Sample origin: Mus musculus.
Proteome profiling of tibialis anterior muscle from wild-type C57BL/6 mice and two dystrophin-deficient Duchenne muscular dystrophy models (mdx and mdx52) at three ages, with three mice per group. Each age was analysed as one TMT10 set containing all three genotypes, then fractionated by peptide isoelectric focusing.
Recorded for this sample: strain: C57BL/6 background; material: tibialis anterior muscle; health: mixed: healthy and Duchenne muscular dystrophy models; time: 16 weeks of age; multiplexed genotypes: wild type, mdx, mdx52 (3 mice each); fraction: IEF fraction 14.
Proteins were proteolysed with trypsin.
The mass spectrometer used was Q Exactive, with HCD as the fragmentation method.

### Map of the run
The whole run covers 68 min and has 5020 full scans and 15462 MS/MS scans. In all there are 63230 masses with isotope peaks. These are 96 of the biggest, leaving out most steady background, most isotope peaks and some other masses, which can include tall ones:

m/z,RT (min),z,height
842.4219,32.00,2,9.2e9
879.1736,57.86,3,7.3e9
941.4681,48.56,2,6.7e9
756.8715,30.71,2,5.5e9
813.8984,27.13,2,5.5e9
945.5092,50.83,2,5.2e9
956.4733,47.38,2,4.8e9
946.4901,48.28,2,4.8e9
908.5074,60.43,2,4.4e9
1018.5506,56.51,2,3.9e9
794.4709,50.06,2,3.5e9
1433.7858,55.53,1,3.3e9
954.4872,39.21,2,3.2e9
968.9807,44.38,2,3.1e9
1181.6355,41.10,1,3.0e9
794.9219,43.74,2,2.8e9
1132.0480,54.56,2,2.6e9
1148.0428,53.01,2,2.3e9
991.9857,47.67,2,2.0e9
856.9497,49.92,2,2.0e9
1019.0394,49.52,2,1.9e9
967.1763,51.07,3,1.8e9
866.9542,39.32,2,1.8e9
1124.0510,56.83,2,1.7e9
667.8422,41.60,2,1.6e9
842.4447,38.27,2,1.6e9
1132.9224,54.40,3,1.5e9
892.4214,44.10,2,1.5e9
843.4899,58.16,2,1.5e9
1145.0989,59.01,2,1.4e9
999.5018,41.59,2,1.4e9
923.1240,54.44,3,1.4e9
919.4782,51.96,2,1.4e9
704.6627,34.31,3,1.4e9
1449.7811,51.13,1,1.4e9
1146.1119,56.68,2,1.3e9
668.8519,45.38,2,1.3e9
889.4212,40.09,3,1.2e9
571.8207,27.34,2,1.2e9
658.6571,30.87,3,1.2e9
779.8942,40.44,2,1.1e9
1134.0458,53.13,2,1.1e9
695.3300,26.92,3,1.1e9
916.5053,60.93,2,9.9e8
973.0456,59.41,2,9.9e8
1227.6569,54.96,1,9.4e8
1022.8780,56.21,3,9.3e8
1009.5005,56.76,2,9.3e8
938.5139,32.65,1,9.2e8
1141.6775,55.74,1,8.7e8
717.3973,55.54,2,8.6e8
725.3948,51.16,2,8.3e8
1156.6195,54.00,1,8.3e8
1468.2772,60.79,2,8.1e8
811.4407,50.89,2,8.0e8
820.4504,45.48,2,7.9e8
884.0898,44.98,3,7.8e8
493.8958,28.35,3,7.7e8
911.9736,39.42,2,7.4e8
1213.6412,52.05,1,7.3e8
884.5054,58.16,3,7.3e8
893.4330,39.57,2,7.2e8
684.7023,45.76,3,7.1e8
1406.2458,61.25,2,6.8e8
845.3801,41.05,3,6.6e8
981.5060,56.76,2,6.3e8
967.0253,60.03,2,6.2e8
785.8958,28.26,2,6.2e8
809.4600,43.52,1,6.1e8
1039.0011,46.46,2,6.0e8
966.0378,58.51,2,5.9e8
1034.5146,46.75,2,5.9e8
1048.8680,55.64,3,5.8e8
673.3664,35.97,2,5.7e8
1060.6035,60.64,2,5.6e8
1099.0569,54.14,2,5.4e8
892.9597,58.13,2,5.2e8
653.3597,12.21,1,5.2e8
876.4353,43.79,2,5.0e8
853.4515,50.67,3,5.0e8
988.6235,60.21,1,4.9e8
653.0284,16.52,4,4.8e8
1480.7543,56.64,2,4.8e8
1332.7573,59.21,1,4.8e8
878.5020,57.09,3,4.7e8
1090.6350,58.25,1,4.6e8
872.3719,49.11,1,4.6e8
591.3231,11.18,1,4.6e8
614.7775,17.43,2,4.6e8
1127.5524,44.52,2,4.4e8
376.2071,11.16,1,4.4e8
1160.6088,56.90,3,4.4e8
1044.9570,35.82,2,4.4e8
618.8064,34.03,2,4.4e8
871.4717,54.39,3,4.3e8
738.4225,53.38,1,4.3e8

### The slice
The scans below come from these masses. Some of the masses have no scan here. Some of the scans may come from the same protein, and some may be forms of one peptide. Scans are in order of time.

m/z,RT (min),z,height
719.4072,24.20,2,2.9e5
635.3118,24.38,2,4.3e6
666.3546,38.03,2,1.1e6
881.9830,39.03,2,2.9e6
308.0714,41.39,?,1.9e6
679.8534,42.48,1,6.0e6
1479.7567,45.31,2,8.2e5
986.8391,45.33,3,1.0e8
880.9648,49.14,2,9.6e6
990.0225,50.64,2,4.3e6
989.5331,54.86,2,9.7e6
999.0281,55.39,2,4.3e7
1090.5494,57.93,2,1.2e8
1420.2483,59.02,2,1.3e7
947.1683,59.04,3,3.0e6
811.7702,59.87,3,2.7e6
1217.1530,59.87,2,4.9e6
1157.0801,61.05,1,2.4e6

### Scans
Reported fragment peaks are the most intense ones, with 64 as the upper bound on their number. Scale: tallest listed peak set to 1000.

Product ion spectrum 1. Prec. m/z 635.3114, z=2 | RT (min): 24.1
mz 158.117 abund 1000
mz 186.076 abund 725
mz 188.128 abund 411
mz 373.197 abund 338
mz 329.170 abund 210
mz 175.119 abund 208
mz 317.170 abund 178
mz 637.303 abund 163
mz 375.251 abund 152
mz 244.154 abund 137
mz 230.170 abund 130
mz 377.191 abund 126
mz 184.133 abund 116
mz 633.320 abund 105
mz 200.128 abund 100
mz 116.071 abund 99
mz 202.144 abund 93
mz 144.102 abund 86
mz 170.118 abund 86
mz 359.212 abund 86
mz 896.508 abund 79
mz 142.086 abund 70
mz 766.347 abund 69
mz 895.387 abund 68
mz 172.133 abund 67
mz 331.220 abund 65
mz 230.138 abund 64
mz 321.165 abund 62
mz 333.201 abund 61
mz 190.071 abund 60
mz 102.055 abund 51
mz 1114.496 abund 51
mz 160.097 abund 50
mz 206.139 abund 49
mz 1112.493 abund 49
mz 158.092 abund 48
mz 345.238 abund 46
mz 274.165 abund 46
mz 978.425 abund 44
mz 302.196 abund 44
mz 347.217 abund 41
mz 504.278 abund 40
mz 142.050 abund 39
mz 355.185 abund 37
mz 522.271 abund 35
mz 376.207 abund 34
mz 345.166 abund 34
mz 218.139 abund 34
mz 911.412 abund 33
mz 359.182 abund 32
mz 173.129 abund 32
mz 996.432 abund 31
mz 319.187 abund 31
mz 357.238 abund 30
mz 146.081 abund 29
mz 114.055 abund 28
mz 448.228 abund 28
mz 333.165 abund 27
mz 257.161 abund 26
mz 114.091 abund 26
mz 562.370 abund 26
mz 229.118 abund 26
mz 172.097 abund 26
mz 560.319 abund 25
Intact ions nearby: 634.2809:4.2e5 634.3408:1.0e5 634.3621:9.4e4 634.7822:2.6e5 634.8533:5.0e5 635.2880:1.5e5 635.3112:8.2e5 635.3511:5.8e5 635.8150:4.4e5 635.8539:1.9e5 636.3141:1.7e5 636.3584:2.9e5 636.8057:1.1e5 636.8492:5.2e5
Best hit: [TMT6plex]-EYDEETVR
Est. probability: 0.99
Could also be: n/a
Protein: NAD kinase 2, mitochondrial (Nadk2, Q8C5H8)
Fragment matches: imm. E 102.055 | y1-NH3 158.092 | y1 175.119 | whole tag 230.170 | y2-NH3 257.161 | a1 331.220 | b1 359.212 | y4 504.278 | b2 522.271 | y5 633.320 | b3 637.303 | b4 766.347 | b5 895.387 | y7 911.412 | b6-H2O 978.425 | b6 996.432

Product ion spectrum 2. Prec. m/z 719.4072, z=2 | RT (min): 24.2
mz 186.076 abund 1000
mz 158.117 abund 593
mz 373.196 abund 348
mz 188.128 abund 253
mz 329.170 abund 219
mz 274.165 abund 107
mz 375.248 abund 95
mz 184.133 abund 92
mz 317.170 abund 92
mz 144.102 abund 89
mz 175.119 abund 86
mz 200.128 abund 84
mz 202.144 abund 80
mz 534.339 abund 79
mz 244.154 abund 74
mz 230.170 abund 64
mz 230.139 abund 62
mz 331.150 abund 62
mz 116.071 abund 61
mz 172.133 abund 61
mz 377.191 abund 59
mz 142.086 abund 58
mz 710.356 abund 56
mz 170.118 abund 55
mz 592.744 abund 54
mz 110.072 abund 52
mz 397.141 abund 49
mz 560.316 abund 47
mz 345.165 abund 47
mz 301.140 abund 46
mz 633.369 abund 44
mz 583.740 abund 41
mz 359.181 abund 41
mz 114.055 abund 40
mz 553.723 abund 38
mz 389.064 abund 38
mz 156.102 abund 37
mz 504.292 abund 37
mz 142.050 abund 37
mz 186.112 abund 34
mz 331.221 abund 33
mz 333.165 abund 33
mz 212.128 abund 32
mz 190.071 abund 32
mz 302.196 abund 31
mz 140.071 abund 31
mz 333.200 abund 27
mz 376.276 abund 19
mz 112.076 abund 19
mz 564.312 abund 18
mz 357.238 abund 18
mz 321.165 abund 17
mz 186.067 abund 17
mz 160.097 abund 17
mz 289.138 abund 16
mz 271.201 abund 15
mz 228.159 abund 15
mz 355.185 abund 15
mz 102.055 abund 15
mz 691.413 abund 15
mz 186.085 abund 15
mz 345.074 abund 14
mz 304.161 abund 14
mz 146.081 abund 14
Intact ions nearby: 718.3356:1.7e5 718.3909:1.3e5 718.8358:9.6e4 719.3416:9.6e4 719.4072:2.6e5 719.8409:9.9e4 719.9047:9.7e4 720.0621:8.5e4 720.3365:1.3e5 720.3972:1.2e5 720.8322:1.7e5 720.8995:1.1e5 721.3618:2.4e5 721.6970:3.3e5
Best hit: none found

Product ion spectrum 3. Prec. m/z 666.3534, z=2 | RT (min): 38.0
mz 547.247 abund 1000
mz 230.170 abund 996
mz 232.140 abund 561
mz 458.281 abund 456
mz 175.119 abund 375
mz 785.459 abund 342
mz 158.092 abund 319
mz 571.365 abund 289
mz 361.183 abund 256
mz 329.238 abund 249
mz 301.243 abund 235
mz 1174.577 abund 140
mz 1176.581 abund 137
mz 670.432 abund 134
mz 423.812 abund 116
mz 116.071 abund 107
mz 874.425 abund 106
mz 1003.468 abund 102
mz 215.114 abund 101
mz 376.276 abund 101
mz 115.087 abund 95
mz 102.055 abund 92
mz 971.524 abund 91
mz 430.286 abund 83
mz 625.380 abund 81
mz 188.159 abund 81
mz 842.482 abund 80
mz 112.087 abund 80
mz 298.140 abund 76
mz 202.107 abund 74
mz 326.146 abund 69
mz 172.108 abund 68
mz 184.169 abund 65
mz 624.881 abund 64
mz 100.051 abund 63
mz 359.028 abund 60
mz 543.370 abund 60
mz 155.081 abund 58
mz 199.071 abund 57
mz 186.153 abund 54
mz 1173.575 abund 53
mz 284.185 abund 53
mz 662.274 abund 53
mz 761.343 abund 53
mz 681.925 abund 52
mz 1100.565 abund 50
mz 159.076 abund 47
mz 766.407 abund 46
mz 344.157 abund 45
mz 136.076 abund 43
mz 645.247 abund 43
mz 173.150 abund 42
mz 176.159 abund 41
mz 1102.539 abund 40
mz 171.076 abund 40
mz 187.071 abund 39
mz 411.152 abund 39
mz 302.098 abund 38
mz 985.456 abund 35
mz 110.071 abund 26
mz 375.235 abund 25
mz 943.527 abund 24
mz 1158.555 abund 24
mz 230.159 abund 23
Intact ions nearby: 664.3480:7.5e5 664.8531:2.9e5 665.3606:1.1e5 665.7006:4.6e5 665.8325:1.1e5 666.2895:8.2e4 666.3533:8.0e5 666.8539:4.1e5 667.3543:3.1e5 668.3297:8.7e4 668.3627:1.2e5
Best hit: [TMT6plex]-VELVDGEEGR
Est. probability: 0.99
Could also be: n/a
Protein: Hexokinase-2 (Hk2, O08528)
Fragment matches: imm. E 102.055 | imm. R-NH3 112.087 | y1-NH3 158.092 | internal GE-CO 159.076 | y1 175.119 | internal GE 187.071 | y2-NH3 215.114 | whole tag 230.170 | y2 232.140 | a1 301.243 | internal DGE 302.098 | b1 329.238 | y3-NH3 344.157 | y3 361.183 | a2 430.286 | b2 458.281 | a3 543.370 | y5 547.247 | b3 571.365 | y6-NH3 645.247 | y6 662.274 | b4 670.432 | y7 761.343 | b5 785.459 | b6 842.482 | y8 874.425 | a7 943.527 | b7 971.524 | y9-H2O 985.456 | y9 1003.468 | b8 1100.565

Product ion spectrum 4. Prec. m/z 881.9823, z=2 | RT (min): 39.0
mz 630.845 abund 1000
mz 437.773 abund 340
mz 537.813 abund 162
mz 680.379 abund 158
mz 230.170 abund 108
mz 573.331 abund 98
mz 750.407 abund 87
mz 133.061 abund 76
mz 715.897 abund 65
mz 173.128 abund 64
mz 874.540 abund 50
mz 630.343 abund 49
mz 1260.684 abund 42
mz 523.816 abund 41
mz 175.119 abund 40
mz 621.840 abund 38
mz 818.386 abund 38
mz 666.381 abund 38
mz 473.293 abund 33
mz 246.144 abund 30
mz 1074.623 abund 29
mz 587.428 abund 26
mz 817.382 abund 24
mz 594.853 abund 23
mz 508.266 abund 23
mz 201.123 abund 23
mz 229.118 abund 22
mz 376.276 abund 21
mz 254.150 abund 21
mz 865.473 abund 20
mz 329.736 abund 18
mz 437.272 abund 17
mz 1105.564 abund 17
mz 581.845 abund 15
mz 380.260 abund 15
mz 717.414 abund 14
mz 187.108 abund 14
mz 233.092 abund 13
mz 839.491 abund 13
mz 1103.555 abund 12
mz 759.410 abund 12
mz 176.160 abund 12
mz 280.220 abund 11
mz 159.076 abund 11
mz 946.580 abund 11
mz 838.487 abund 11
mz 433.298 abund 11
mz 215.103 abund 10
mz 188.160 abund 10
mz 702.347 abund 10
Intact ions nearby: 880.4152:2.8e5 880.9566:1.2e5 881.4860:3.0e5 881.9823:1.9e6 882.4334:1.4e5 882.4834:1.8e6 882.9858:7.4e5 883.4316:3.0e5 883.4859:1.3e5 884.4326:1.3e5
Best hit: [TMT6plex]-K[TMT6plex]ATDAEADVASLN
Est. probability: 0.99
Could also be: n/a
Protein: Tropomyosin alpha-1 chain (Tpm1, P58771) (or a close relative)
Fragment matches: y1 133.061 | internal AS 159.076 | internal SL-CO 173.128 | internal DV-CO 187.108 | internal SL 201.123 | internal DV 215.103 | y2-NH3 229.118 | whole tag 230.170 | y2 246.144 | b6²⁺ 537.813 | b7²⁺ 573.331 | b1 587.428 | b8-H2O²⁺ 621.840 | b8²⁺ 630.845 | b9²⁺ 680.379 | b10²⁺ 715.897 | b11-H2O²⁺ 750.407 | b11²⁺ 759.410 | y8 818.386 | b4 874.540 | b6 1074.623 | b8 1260.684

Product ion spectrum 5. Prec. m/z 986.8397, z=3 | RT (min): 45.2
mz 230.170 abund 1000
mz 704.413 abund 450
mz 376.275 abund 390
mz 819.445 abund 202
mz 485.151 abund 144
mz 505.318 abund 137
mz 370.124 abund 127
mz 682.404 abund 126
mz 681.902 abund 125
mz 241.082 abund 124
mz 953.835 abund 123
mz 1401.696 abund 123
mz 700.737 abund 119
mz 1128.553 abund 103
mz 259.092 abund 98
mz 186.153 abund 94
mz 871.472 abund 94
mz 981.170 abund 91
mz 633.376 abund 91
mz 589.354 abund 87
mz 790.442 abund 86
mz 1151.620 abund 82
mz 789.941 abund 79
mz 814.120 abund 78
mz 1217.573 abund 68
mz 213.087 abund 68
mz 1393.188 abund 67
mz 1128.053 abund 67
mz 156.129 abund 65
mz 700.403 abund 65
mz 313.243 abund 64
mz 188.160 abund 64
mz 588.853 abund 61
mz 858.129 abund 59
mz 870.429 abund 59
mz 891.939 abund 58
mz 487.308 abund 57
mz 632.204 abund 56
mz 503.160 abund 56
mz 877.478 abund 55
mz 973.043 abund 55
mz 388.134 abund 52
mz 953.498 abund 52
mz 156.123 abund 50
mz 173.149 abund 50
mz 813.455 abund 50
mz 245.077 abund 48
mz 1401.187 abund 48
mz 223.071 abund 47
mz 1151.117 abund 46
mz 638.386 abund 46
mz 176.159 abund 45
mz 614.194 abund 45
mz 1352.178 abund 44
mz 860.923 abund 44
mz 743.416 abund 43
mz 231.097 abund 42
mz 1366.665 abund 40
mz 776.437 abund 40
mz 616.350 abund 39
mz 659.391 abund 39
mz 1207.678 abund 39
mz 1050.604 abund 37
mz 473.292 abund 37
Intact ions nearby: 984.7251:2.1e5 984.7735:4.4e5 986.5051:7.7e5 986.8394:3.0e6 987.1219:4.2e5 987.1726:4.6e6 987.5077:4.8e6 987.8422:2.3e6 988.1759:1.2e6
Best hit: [TMT6plex]-GTEDEVEK[Succinyl]YSESVK[TMT6plex]DAQEK[TMT6plex]
Est. probability: 0.85
Could also be: n/a
Protein: Tropomyosin beta chain (Tpm2, P58774)
Fragment matches: whole tag 230.170 | y1 376.275 | y2-H2O 487.308 | y2 505.318 | y6²⁺ 588.853 | y6²⁺ M+1 589.354 | y3-NH3 616.350 | y3 633.376 | y7²⁺ 638.386 | internal SVK[TMT6plex]D 659.391 | y8²⁺ 681.902 | y8²⁺ M+1 682.404 | y4 704.413 | y10²⁺ 789.941 | y10²⁺ M+1 790.442 | y5 819.445 | y11²⁺ 871.472 | prec-NH3³⁺ 981.170 | b15²⁺ 1128.053 | b15²⁺ M+1 1128.553 | b8 1217.573

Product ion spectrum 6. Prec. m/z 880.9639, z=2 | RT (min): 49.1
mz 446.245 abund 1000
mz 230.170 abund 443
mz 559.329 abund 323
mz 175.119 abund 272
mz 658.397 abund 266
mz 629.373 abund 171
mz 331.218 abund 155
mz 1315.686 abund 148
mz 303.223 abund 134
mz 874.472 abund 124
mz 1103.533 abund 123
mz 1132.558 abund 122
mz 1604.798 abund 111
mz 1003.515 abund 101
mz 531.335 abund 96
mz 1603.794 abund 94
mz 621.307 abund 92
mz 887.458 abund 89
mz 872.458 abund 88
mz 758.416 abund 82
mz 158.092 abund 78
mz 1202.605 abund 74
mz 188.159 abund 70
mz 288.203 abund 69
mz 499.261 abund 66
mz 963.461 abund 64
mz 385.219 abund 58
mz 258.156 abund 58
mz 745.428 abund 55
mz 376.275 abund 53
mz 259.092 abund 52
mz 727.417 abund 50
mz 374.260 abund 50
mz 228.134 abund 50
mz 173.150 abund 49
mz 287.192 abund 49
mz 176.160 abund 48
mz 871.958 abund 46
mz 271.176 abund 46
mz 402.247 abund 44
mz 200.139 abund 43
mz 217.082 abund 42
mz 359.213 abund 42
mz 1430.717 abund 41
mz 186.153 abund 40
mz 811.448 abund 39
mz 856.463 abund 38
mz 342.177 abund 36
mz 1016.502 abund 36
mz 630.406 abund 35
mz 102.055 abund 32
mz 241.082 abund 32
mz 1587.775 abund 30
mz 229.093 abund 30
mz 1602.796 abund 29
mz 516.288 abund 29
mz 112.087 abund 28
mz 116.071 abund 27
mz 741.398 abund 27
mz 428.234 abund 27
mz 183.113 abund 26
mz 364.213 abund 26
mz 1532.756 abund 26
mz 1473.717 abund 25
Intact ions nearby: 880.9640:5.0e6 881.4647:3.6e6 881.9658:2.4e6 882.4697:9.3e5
Best hit: [TMT6plex]-TDLVSEEELNNLR
Est. probability: 0.99
Could also be: n/a
Protein: Zinc-regulated GTPase metalloprotein activator 1 (Zng1, Q8VEH6)
Fragment matches: imm. E 102.055 | imm. R-NH3 112.087 | y1-NH3 158.092 | y1 175.119 | internal LN-CO 200.139 | internal SE 217.082 | internal LN 228.134 | internal NN 229.093 | whole tag 230.170 | internal EE-H2O 241.082 | internal EE 259.092 | y2-NH3 271.176 | y2 288.203 | a1 303.223 | b1 331.218 | internal LNN 342.177 | y3-NH3 385.219 | y3 402.247 | b2-H2O 428.234 | b2 446.245 | y4-NH3 499.261 | y4 516.288 | a3 531.335 | b3 559.329 | y5 629.373 | a4 630.406 | b4 658.397 | b5-H2O 727.417 | b5 745.428 | y6 758.416 | b6-H2O 856.463 | prec-H2O²⁺ 871.958 | prec-NH3²⁺ 872.458 | b6 874.472 | y7 887.458 | b7 1003.515 | y8 1016.502 | y9 1103.533 | b8 1132.558 | y10 1202.605 | y11 1315.686 | y12 1430.717 | b11 1473.717

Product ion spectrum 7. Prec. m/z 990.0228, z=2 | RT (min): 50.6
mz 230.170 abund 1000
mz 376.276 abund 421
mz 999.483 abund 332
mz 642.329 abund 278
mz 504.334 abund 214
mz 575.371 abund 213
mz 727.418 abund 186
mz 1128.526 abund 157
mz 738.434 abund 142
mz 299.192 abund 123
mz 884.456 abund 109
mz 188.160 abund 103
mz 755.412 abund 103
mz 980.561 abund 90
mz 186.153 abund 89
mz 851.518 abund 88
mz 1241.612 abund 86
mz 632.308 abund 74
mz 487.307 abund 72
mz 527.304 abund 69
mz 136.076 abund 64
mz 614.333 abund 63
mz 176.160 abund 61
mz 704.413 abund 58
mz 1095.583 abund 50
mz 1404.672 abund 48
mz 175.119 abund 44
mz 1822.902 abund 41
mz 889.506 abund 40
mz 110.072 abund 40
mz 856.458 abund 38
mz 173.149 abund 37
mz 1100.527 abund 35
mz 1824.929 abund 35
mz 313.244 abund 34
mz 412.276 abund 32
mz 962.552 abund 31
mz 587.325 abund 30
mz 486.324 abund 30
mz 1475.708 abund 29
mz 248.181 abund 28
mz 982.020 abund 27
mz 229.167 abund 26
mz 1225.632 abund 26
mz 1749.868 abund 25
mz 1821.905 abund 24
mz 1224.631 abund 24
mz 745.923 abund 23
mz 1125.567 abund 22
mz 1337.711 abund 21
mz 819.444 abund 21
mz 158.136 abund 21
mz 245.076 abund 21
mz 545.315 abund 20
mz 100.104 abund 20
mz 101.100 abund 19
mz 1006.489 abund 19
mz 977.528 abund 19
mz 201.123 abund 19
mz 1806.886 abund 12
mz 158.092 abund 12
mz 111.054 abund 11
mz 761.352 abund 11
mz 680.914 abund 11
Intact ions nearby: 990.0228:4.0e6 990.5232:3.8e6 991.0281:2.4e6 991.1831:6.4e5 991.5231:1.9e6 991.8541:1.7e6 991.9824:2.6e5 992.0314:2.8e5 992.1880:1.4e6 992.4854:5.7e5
Best hit: [TMT6plex]-S[Dehydrated]IDDLEDELYAQK[TMT6plex]
Est. probability: 0.80
Could also be: [TMT6plex]-SID[Dehydrated]DLEDELYAQK[TMT6plex] (confidence 0.05); [TMT6plex]-SIDD[Dehydrated]LEDELYAQK[TMT6plex] (confidence 0.05)
The peaks do not settle the modification site.
Protein: Tropomyosin alpha-1 chain (Tpm1, P58771)
Fragment matches, assuming the first: imm. Y 136.076 | whole tag 230.170 | internal ED 245.076 | b1 299.192 | y1 376.276 | b2 412.276 | y2-H2O 486.324 | y2-NH3 487.307 | y2 504.334 | b3 527.304 | y3 575.371 | a4 614.333 | b4 642.329 | a5 727.418 | y4 738.434 | b5 755.412 | y5 851.518 | a6 856.458 | b6 884.456 | y6-H2O 962.552 | y6 980.561 | b7 999.483 | y7 1095.583 | a8 1100.527 | b8 1128.526 | y8 1224.631 | y8 M+1 1225.632 | b9 1241.612 | y9 1337.711 | b10 1404.672 | b11 1475.708

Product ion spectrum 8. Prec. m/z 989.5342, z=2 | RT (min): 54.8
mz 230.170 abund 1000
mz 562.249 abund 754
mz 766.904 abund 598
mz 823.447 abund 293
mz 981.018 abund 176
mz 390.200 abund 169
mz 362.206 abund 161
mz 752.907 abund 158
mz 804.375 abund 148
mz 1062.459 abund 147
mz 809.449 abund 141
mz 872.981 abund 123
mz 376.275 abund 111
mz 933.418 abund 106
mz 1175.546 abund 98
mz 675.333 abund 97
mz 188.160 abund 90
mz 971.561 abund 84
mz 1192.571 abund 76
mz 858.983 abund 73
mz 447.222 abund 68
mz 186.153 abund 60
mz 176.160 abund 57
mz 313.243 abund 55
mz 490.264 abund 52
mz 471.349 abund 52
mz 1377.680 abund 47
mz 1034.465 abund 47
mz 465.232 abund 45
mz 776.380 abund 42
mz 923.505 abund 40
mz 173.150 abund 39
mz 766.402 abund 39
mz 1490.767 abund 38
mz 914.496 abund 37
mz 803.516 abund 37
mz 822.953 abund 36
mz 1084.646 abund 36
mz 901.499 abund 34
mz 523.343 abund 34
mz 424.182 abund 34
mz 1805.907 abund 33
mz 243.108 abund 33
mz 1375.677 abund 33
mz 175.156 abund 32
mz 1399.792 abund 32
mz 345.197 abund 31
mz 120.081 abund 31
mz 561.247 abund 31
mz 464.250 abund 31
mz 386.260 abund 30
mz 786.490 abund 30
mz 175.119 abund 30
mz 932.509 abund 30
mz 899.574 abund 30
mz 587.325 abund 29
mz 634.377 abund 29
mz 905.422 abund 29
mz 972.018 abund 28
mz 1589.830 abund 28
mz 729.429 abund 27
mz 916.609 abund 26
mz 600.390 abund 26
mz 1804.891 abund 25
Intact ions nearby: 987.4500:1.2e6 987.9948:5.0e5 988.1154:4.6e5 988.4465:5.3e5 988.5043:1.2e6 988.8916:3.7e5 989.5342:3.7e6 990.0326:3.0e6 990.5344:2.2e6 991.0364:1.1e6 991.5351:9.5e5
Best hit: [TMT6plex]-C[Carbamidomethyl]GDLEEELK[TMT6plex]IVTN
Est. probability: 0.99
Could also be: n/a
Protein: Tropomyosin beta chain (Tpm2, P58774)
Fragment matches: whole tag 230.170 | a1 362.206 | b1 390.200 | b2 447.222 | internal LK[TMT6plex] 471.349 | b3 562.249 | internal ELK[TMT6plex] 600.390 | b4 675.333 | internal EELK[TMT6plex] 729.429 | b9²⁺ 766.904 | a5 776.380 | y5-NH3 786.490 | y5 803.516 | b5 804.375 | b10²⁺ 823.447 | b11²⁺ 872.981 | y6-NH3 899.574 | a6 905.422 | b12-H2O²⁺ 914.496 | y6 916.609 | b12²⁺ 923.505 | b6 933.418 | prec-NH3²⁺ 981.018 | a7 1034.465 | b7 1062.459 | b8 1175.546 | y10-NH3 1399.792

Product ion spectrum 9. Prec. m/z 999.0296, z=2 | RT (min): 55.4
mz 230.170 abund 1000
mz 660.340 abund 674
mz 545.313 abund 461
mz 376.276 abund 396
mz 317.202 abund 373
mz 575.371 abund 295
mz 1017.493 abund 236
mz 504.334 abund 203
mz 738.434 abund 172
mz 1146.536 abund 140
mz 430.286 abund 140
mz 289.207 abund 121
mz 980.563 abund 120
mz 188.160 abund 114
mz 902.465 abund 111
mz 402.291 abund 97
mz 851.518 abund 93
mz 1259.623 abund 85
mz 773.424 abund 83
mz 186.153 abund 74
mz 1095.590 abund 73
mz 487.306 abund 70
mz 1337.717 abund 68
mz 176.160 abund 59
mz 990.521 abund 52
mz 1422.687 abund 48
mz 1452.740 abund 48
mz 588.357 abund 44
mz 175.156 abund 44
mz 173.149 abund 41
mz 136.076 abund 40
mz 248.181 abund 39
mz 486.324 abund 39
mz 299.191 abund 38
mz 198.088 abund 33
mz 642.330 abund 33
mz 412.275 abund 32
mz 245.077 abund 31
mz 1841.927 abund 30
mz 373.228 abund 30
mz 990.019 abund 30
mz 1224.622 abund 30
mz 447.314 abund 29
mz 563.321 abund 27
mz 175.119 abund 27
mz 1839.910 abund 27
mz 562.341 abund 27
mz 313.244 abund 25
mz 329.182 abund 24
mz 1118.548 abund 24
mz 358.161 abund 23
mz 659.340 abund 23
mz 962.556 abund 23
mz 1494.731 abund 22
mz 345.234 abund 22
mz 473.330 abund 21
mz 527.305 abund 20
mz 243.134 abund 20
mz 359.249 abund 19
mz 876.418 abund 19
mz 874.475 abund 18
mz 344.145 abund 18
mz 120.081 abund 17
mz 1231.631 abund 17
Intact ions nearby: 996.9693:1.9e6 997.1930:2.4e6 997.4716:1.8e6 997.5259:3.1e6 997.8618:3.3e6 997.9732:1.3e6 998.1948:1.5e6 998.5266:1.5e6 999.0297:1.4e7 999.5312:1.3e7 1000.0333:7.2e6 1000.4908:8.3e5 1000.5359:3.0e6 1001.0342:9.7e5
Best hit: [TMT6plex]-SIDDLEDELYAQK[TMT6plex]
Est. probability: 0.99
Could also be: n/a
Protein: Tropomyosin alpha-1 chain (Tpm1, P58771)
Fragment matches: imm. Y 136.076 | whole tag 230.170 | internal LE 243.134 | internal ED 245.077 | a1 289.207 | b1 317.202 | internal IDD 344.145 | internal DLE 358.161 | y1-NH3 359.249 | y1 376.276 | a2 402.291 | b2-H2O 412.275 | b2 430.286 | y2-H2O 486.324 | y2-NH3 487.306 | y2 504.334 | b3-H2O 527.305 | b3 545.313 | y3 575.371 | b4-H2O 642.330 | b4 660.340 | y4 738.434 | b5 773.424 | y5 851.518 | a6 874.475 | b6 902.465 | y6-H2O 962.556 | y6 980.563 | prec-H2O²⁺ 990.019 | prec-NH3²⁺ 990.521 | b7 1017.493 | y7 1095.590 | a8 1118.548 | b8 1146.536 | y8 1224.622 | a9 1231.631 | b9 1259.623 | y9 1337.717 | b10 1422.687 | y10 1452.740

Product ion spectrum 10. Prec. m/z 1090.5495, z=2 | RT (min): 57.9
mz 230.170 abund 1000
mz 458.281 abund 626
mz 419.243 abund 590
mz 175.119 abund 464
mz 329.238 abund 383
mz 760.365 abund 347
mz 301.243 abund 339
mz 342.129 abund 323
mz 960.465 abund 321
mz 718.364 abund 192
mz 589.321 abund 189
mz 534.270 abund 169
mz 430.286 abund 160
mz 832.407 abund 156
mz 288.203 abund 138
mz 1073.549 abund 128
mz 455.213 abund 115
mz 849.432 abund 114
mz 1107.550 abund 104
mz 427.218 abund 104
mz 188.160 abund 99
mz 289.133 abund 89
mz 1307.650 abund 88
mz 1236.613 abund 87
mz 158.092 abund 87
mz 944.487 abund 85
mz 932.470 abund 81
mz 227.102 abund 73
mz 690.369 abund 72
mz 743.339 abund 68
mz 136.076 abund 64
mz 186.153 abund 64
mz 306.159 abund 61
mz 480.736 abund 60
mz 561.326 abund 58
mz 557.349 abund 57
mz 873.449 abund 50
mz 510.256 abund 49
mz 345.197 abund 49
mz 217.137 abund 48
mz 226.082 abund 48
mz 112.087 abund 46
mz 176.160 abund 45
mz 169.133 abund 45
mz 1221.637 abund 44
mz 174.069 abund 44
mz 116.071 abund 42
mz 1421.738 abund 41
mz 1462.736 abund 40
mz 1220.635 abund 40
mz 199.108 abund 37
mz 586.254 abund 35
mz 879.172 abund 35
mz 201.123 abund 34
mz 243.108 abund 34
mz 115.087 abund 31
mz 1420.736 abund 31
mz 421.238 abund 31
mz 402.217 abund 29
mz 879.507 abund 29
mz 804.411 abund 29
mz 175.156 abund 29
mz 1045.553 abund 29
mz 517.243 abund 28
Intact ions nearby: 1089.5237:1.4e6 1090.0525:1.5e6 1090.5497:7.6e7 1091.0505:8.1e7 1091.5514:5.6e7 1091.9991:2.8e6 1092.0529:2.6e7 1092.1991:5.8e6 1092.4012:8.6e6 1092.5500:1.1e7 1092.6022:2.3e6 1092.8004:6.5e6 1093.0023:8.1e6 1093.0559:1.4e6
Best hit: [TMT6plex]-VEMENQIYAIPEDIMR
Est. probability: 0.99
Could also be: n/a
Protein: Hexokinase-2 (Hk2, O08528)
Fragment matches: imm. R-NH3 112.087 | imm. Y 136.076 | y1-NH3 158.092 | y1 175.119 | internal PE-CO 199.108 | internal PE 227.102 | whole tag 230.170 | internal NQ 243.108 | y2-NH3 289.133 | a1 301.243 | y2 306.159 | b1 329.238 | internal PED 342.129 | y3-NH3 402.217 | y3 419.243 | a2 430.286 | internal IPED 455.213 | b2 458.281 | y4-NH3 517.243 | y4 534.270 | a3 561.326 | internal PEDIM 586.254 | b3 589.321 | a4 690.369 | b4 718.364 | y6-NH3 743.339 | y6 760.365 | a5 804.411 | b5 832.407 | y7 873.449 | a6 932.470 | y8 944.487 | b6 960.465 | a7 1045.553 | b7 1073.549 | y9 1107.550 | y10 1220.635 | y10 M+1 1221.637 | b8 1236.613 | b9 1307.650 | b10 1420.736 | b10 M+1 1421.738 | y12 1462.736

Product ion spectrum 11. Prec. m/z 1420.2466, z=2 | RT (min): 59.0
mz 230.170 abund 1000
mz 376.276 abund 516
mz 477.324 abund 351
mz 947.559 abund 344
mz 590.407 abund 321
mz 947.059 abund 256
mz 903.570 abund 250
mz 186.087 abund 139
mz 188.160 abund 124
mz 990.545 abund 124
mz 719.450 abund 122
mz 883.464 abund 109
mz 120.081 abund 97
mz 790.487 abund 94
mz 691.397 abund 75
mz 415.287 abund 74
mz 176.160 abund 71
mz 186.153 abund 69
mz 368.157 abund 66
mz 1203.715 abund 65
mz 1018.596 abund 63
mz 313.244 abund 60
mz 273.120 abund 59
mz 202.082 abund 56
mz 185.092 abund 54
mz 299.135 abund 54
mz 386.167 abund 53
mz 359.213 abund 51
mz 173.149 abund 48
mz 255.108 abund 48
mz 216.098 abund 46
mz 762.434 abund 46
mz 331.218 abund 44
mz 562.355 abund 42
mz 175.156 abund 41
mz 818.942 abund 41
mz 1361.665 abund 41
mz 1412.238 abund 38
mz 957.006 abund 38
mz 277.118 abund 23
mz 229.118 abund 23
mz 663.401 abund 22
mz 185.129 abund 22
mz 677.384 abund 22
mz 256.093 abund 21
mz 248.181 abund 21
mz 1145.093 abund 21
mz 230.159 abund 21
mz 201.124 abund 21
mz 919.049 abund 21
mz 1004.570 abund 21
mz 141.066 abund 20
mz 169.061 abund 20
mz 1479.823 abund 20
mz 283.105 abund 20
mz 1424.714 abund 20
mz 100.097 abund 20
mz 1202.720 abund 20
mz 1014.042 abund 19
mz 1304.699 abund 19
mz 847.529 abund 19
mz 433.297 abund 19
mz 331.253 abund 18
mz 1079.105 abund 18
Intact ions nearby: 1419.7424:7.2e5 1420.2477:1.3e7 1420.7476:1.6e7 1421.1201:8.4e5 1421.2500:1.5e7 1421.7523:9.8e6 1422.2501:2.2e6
Best hit: [Acetyl]-AANSQGNFDGK[TMT6plex]FEALDLAELTK[TMT6plex]
Est. probability: 0.99
Could also be: n/a
Protein: FUN14 domain-containing protein 2 (Fundc2, Q9D6K8)
Fragment matches: imm. F 120.081 | b2 185.092 | internal AL 185.129 | internal AN 186.087 | internal LD-CO 201.124 | internal NS 202.082 | internal SQ 216.098 | internal LD 229.118 | whole tag 230.170 | internal ANS-H2O 255.108 | internal ANS 273.120 | internal FE 277.118 | b3 299.135 | b4-H2O 368.157 | y1 376.276 | b4 386.167 | internal GK[TMT6plex] 415.287 | y2 477.324 | internal GK[TMT6plex]F 562.355 | y3 590.407 | internal FDGK[TMT6plex] 677.384 | internal GK[TMT6plex]FE 691.397 | y4 719.450 | y5 790.487 | y6 903.570 | y13²⁺ 947.059 | y13²⁺ M+1 947.559 | y14²⁺ 1004.570 | y7 1018.596 | y9 1202.720 | b11 1361.665

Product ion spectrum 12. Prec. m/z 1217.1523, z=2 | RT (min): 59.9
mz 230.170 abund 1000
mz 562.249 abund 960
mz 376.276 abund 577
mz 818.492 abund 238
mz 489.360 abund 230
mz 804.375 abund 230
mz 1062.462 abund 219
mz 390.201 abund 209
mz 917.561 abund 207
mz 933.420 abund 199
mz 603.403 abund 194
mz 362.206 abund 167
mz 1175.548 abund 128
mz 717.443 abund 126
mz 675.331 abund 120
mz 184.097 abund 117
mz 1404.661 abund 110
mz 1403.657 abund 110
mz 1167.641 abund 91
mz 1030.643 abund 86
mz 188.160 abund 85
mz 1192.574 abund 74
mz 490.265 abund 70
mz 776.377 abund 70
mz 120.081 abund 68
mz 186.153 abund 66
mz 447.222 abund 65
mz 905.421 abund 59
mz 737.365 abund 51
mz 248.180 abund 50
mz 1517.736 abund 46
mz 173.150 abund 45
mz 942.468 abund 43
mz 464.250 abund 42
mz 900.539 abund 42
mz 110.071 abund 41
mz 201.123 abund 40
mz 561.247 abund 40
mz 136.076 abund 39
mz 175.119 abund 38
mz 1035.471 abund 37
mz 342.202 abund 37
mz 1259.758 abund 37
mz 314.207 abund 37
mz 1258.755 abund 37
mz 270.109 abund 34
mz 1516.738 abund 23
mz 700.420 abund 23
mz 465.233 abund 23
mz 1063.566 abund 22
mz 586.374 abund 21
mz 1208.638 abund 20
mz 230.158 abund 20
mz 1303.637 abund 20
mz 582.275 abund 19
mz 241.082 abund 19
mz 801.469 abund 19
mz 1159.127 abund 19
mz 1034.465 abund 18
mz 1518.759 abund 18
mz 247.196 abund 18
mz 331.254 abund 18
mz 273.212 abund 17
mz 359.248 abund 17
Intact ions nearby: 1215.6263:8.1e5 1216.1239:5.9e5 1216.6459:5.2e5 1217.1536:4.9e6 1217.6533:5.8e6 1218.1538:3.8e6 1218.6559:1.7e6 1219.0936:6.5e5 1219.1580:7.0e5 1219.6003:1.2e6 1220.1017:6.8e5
Against scan 8, the neutral mass is about 455.24 Da heavier. The peaks in common include that scan's b1, b2, b3, b4, b5, b6, b7 and b8. Shifted by that mass: that scan's y5 to 1258.755 (y8 here).
Best hit: [TMT6plex]-C[Carbamidomethyl]GDLEEELK[Succinyl]IVTNNLK[TMT6plex]
Est. probability: 0.90
Could also be: n/a
Protein: Tropomyosin beta chain (Tpm2, P58774)
Fragment matches: internal VT 201.123 | whole tag 230.170 | internal IVT 314.207 | internal LK[Succinyl] 342.202 | y1-NH3 359.248 | a1 362.206 | y1 376.276 | b1 390.201 | b2 447.222 | y2 489.360 | b3 562.249 | y3-NH3 586.374 | y3 603.403 | b4 675.331 | y4-NH3 700.420 | y4 717.443 | a5 776.377 | y5-NH3 801.469 | b5 804.375 | y5 818.492 | y6-NH3 900.539 | a6 905.421 | y6 917.561 | b6 933.420 | y7 1030.643 | a7 1034.465 | b7 1062.462 | b8 1175.548 | prec-NH3²⁺ 1208.638 | y8 1258.755 | y8 M+1 1259.758 | b9 1403.657 | b9 M+1 1404.661 | b10 1516.738

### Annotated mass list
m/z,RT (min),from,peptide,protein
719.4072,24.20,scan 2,not assigned,-
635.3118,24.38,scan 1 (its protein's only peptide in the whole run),[TMT6plex]-EYDEETVR,Nadk2 (rests on one peptide)
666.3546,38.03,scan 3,[TMT6plex]-VELVDGEEGR,Hk2
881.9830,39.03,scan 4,[TMT6plex]-K[TMT6plex]ATDAEADVASLN,Tpm1 (or a close relative)
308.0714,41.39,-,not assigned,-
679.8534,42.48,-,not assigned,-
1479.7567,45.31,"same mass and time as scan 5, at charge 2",[TMT6plex]-GTEDEVEK[Succinyl]YSESVK[TMT6plex]DAQEK[TMT6plex],Tpm2
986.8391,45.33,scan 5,[TMT6plex]-GTEDEVEK[Succinyl]YSESVK[TMT6plex]DAQEK[TMT6plex],Tpm2
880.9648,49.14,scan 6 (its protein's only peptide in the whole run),[TMT6plex]-TDLVSEEELNNLR,Zng1 (rests on one peptide)
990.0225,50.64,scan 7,[TMT6plex]-S[Dehydrated]IDDLEDELYAQK[TMT6plex] (site uncertain),Tpm1
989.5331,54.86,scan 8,[TMT6plex]-C[Carbamidomethyl]GDLEEELK[TMT6plex]IVTN,Tpm2
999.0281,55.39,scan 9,[TMT6plex]-SIDDLEDELYAQK[TMT6plex],Tpm1
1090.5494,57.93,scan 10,[TMT6plex]-VEMENQIYAIPEDIMR,Hk2
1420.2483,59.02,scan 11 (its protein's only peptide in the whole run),[Acetyl]-AANSQGNFDGK[TMT6plex]FEALDLAELTK[TMT6plex],Fundc2 (rests on one peptide)
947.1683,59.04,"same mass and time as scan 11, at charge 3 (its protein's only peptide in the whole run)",[Acetyl]-AANSQGNFDGK[TMT6plex]FEALDLAELTK[TMT6plex],Fundc2 (rests on one peptide)
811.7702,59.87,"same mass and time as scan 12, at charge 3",[TMT6plex]-C[Carbamidomethyl]GDLEEELK[Succinyl]IVTNNLK[TMT6plex],Tpm2
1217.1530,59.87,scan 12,[TMT6plex]-C[Carbamidomethyl]GDLEEELK[Succinyl]IVTNNLK[TMT6plex],Tpm2
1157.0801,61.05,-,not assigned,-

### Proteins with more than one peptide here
- Scans 3 and 10: 2 peptides of Hexokinase-2 (Hk2, O08528). These scans cover residues 105-120 and 693-702 of its 917 residues.
- Scans 4, 7 and 9: 2 peptides of Tropomyosin alpha-1 chain (Tpm1, P58771). These scans cover residues 77-89 and 252-264 of its 284 residues. 1 of the peptides could also come from a close relative.
- Scans 5, 8 and 12: 3 peptides of Tropomyosin beta chain (Tpm2, P58774). These scans cover residues 52-70 and 190-205 of its 284 residues.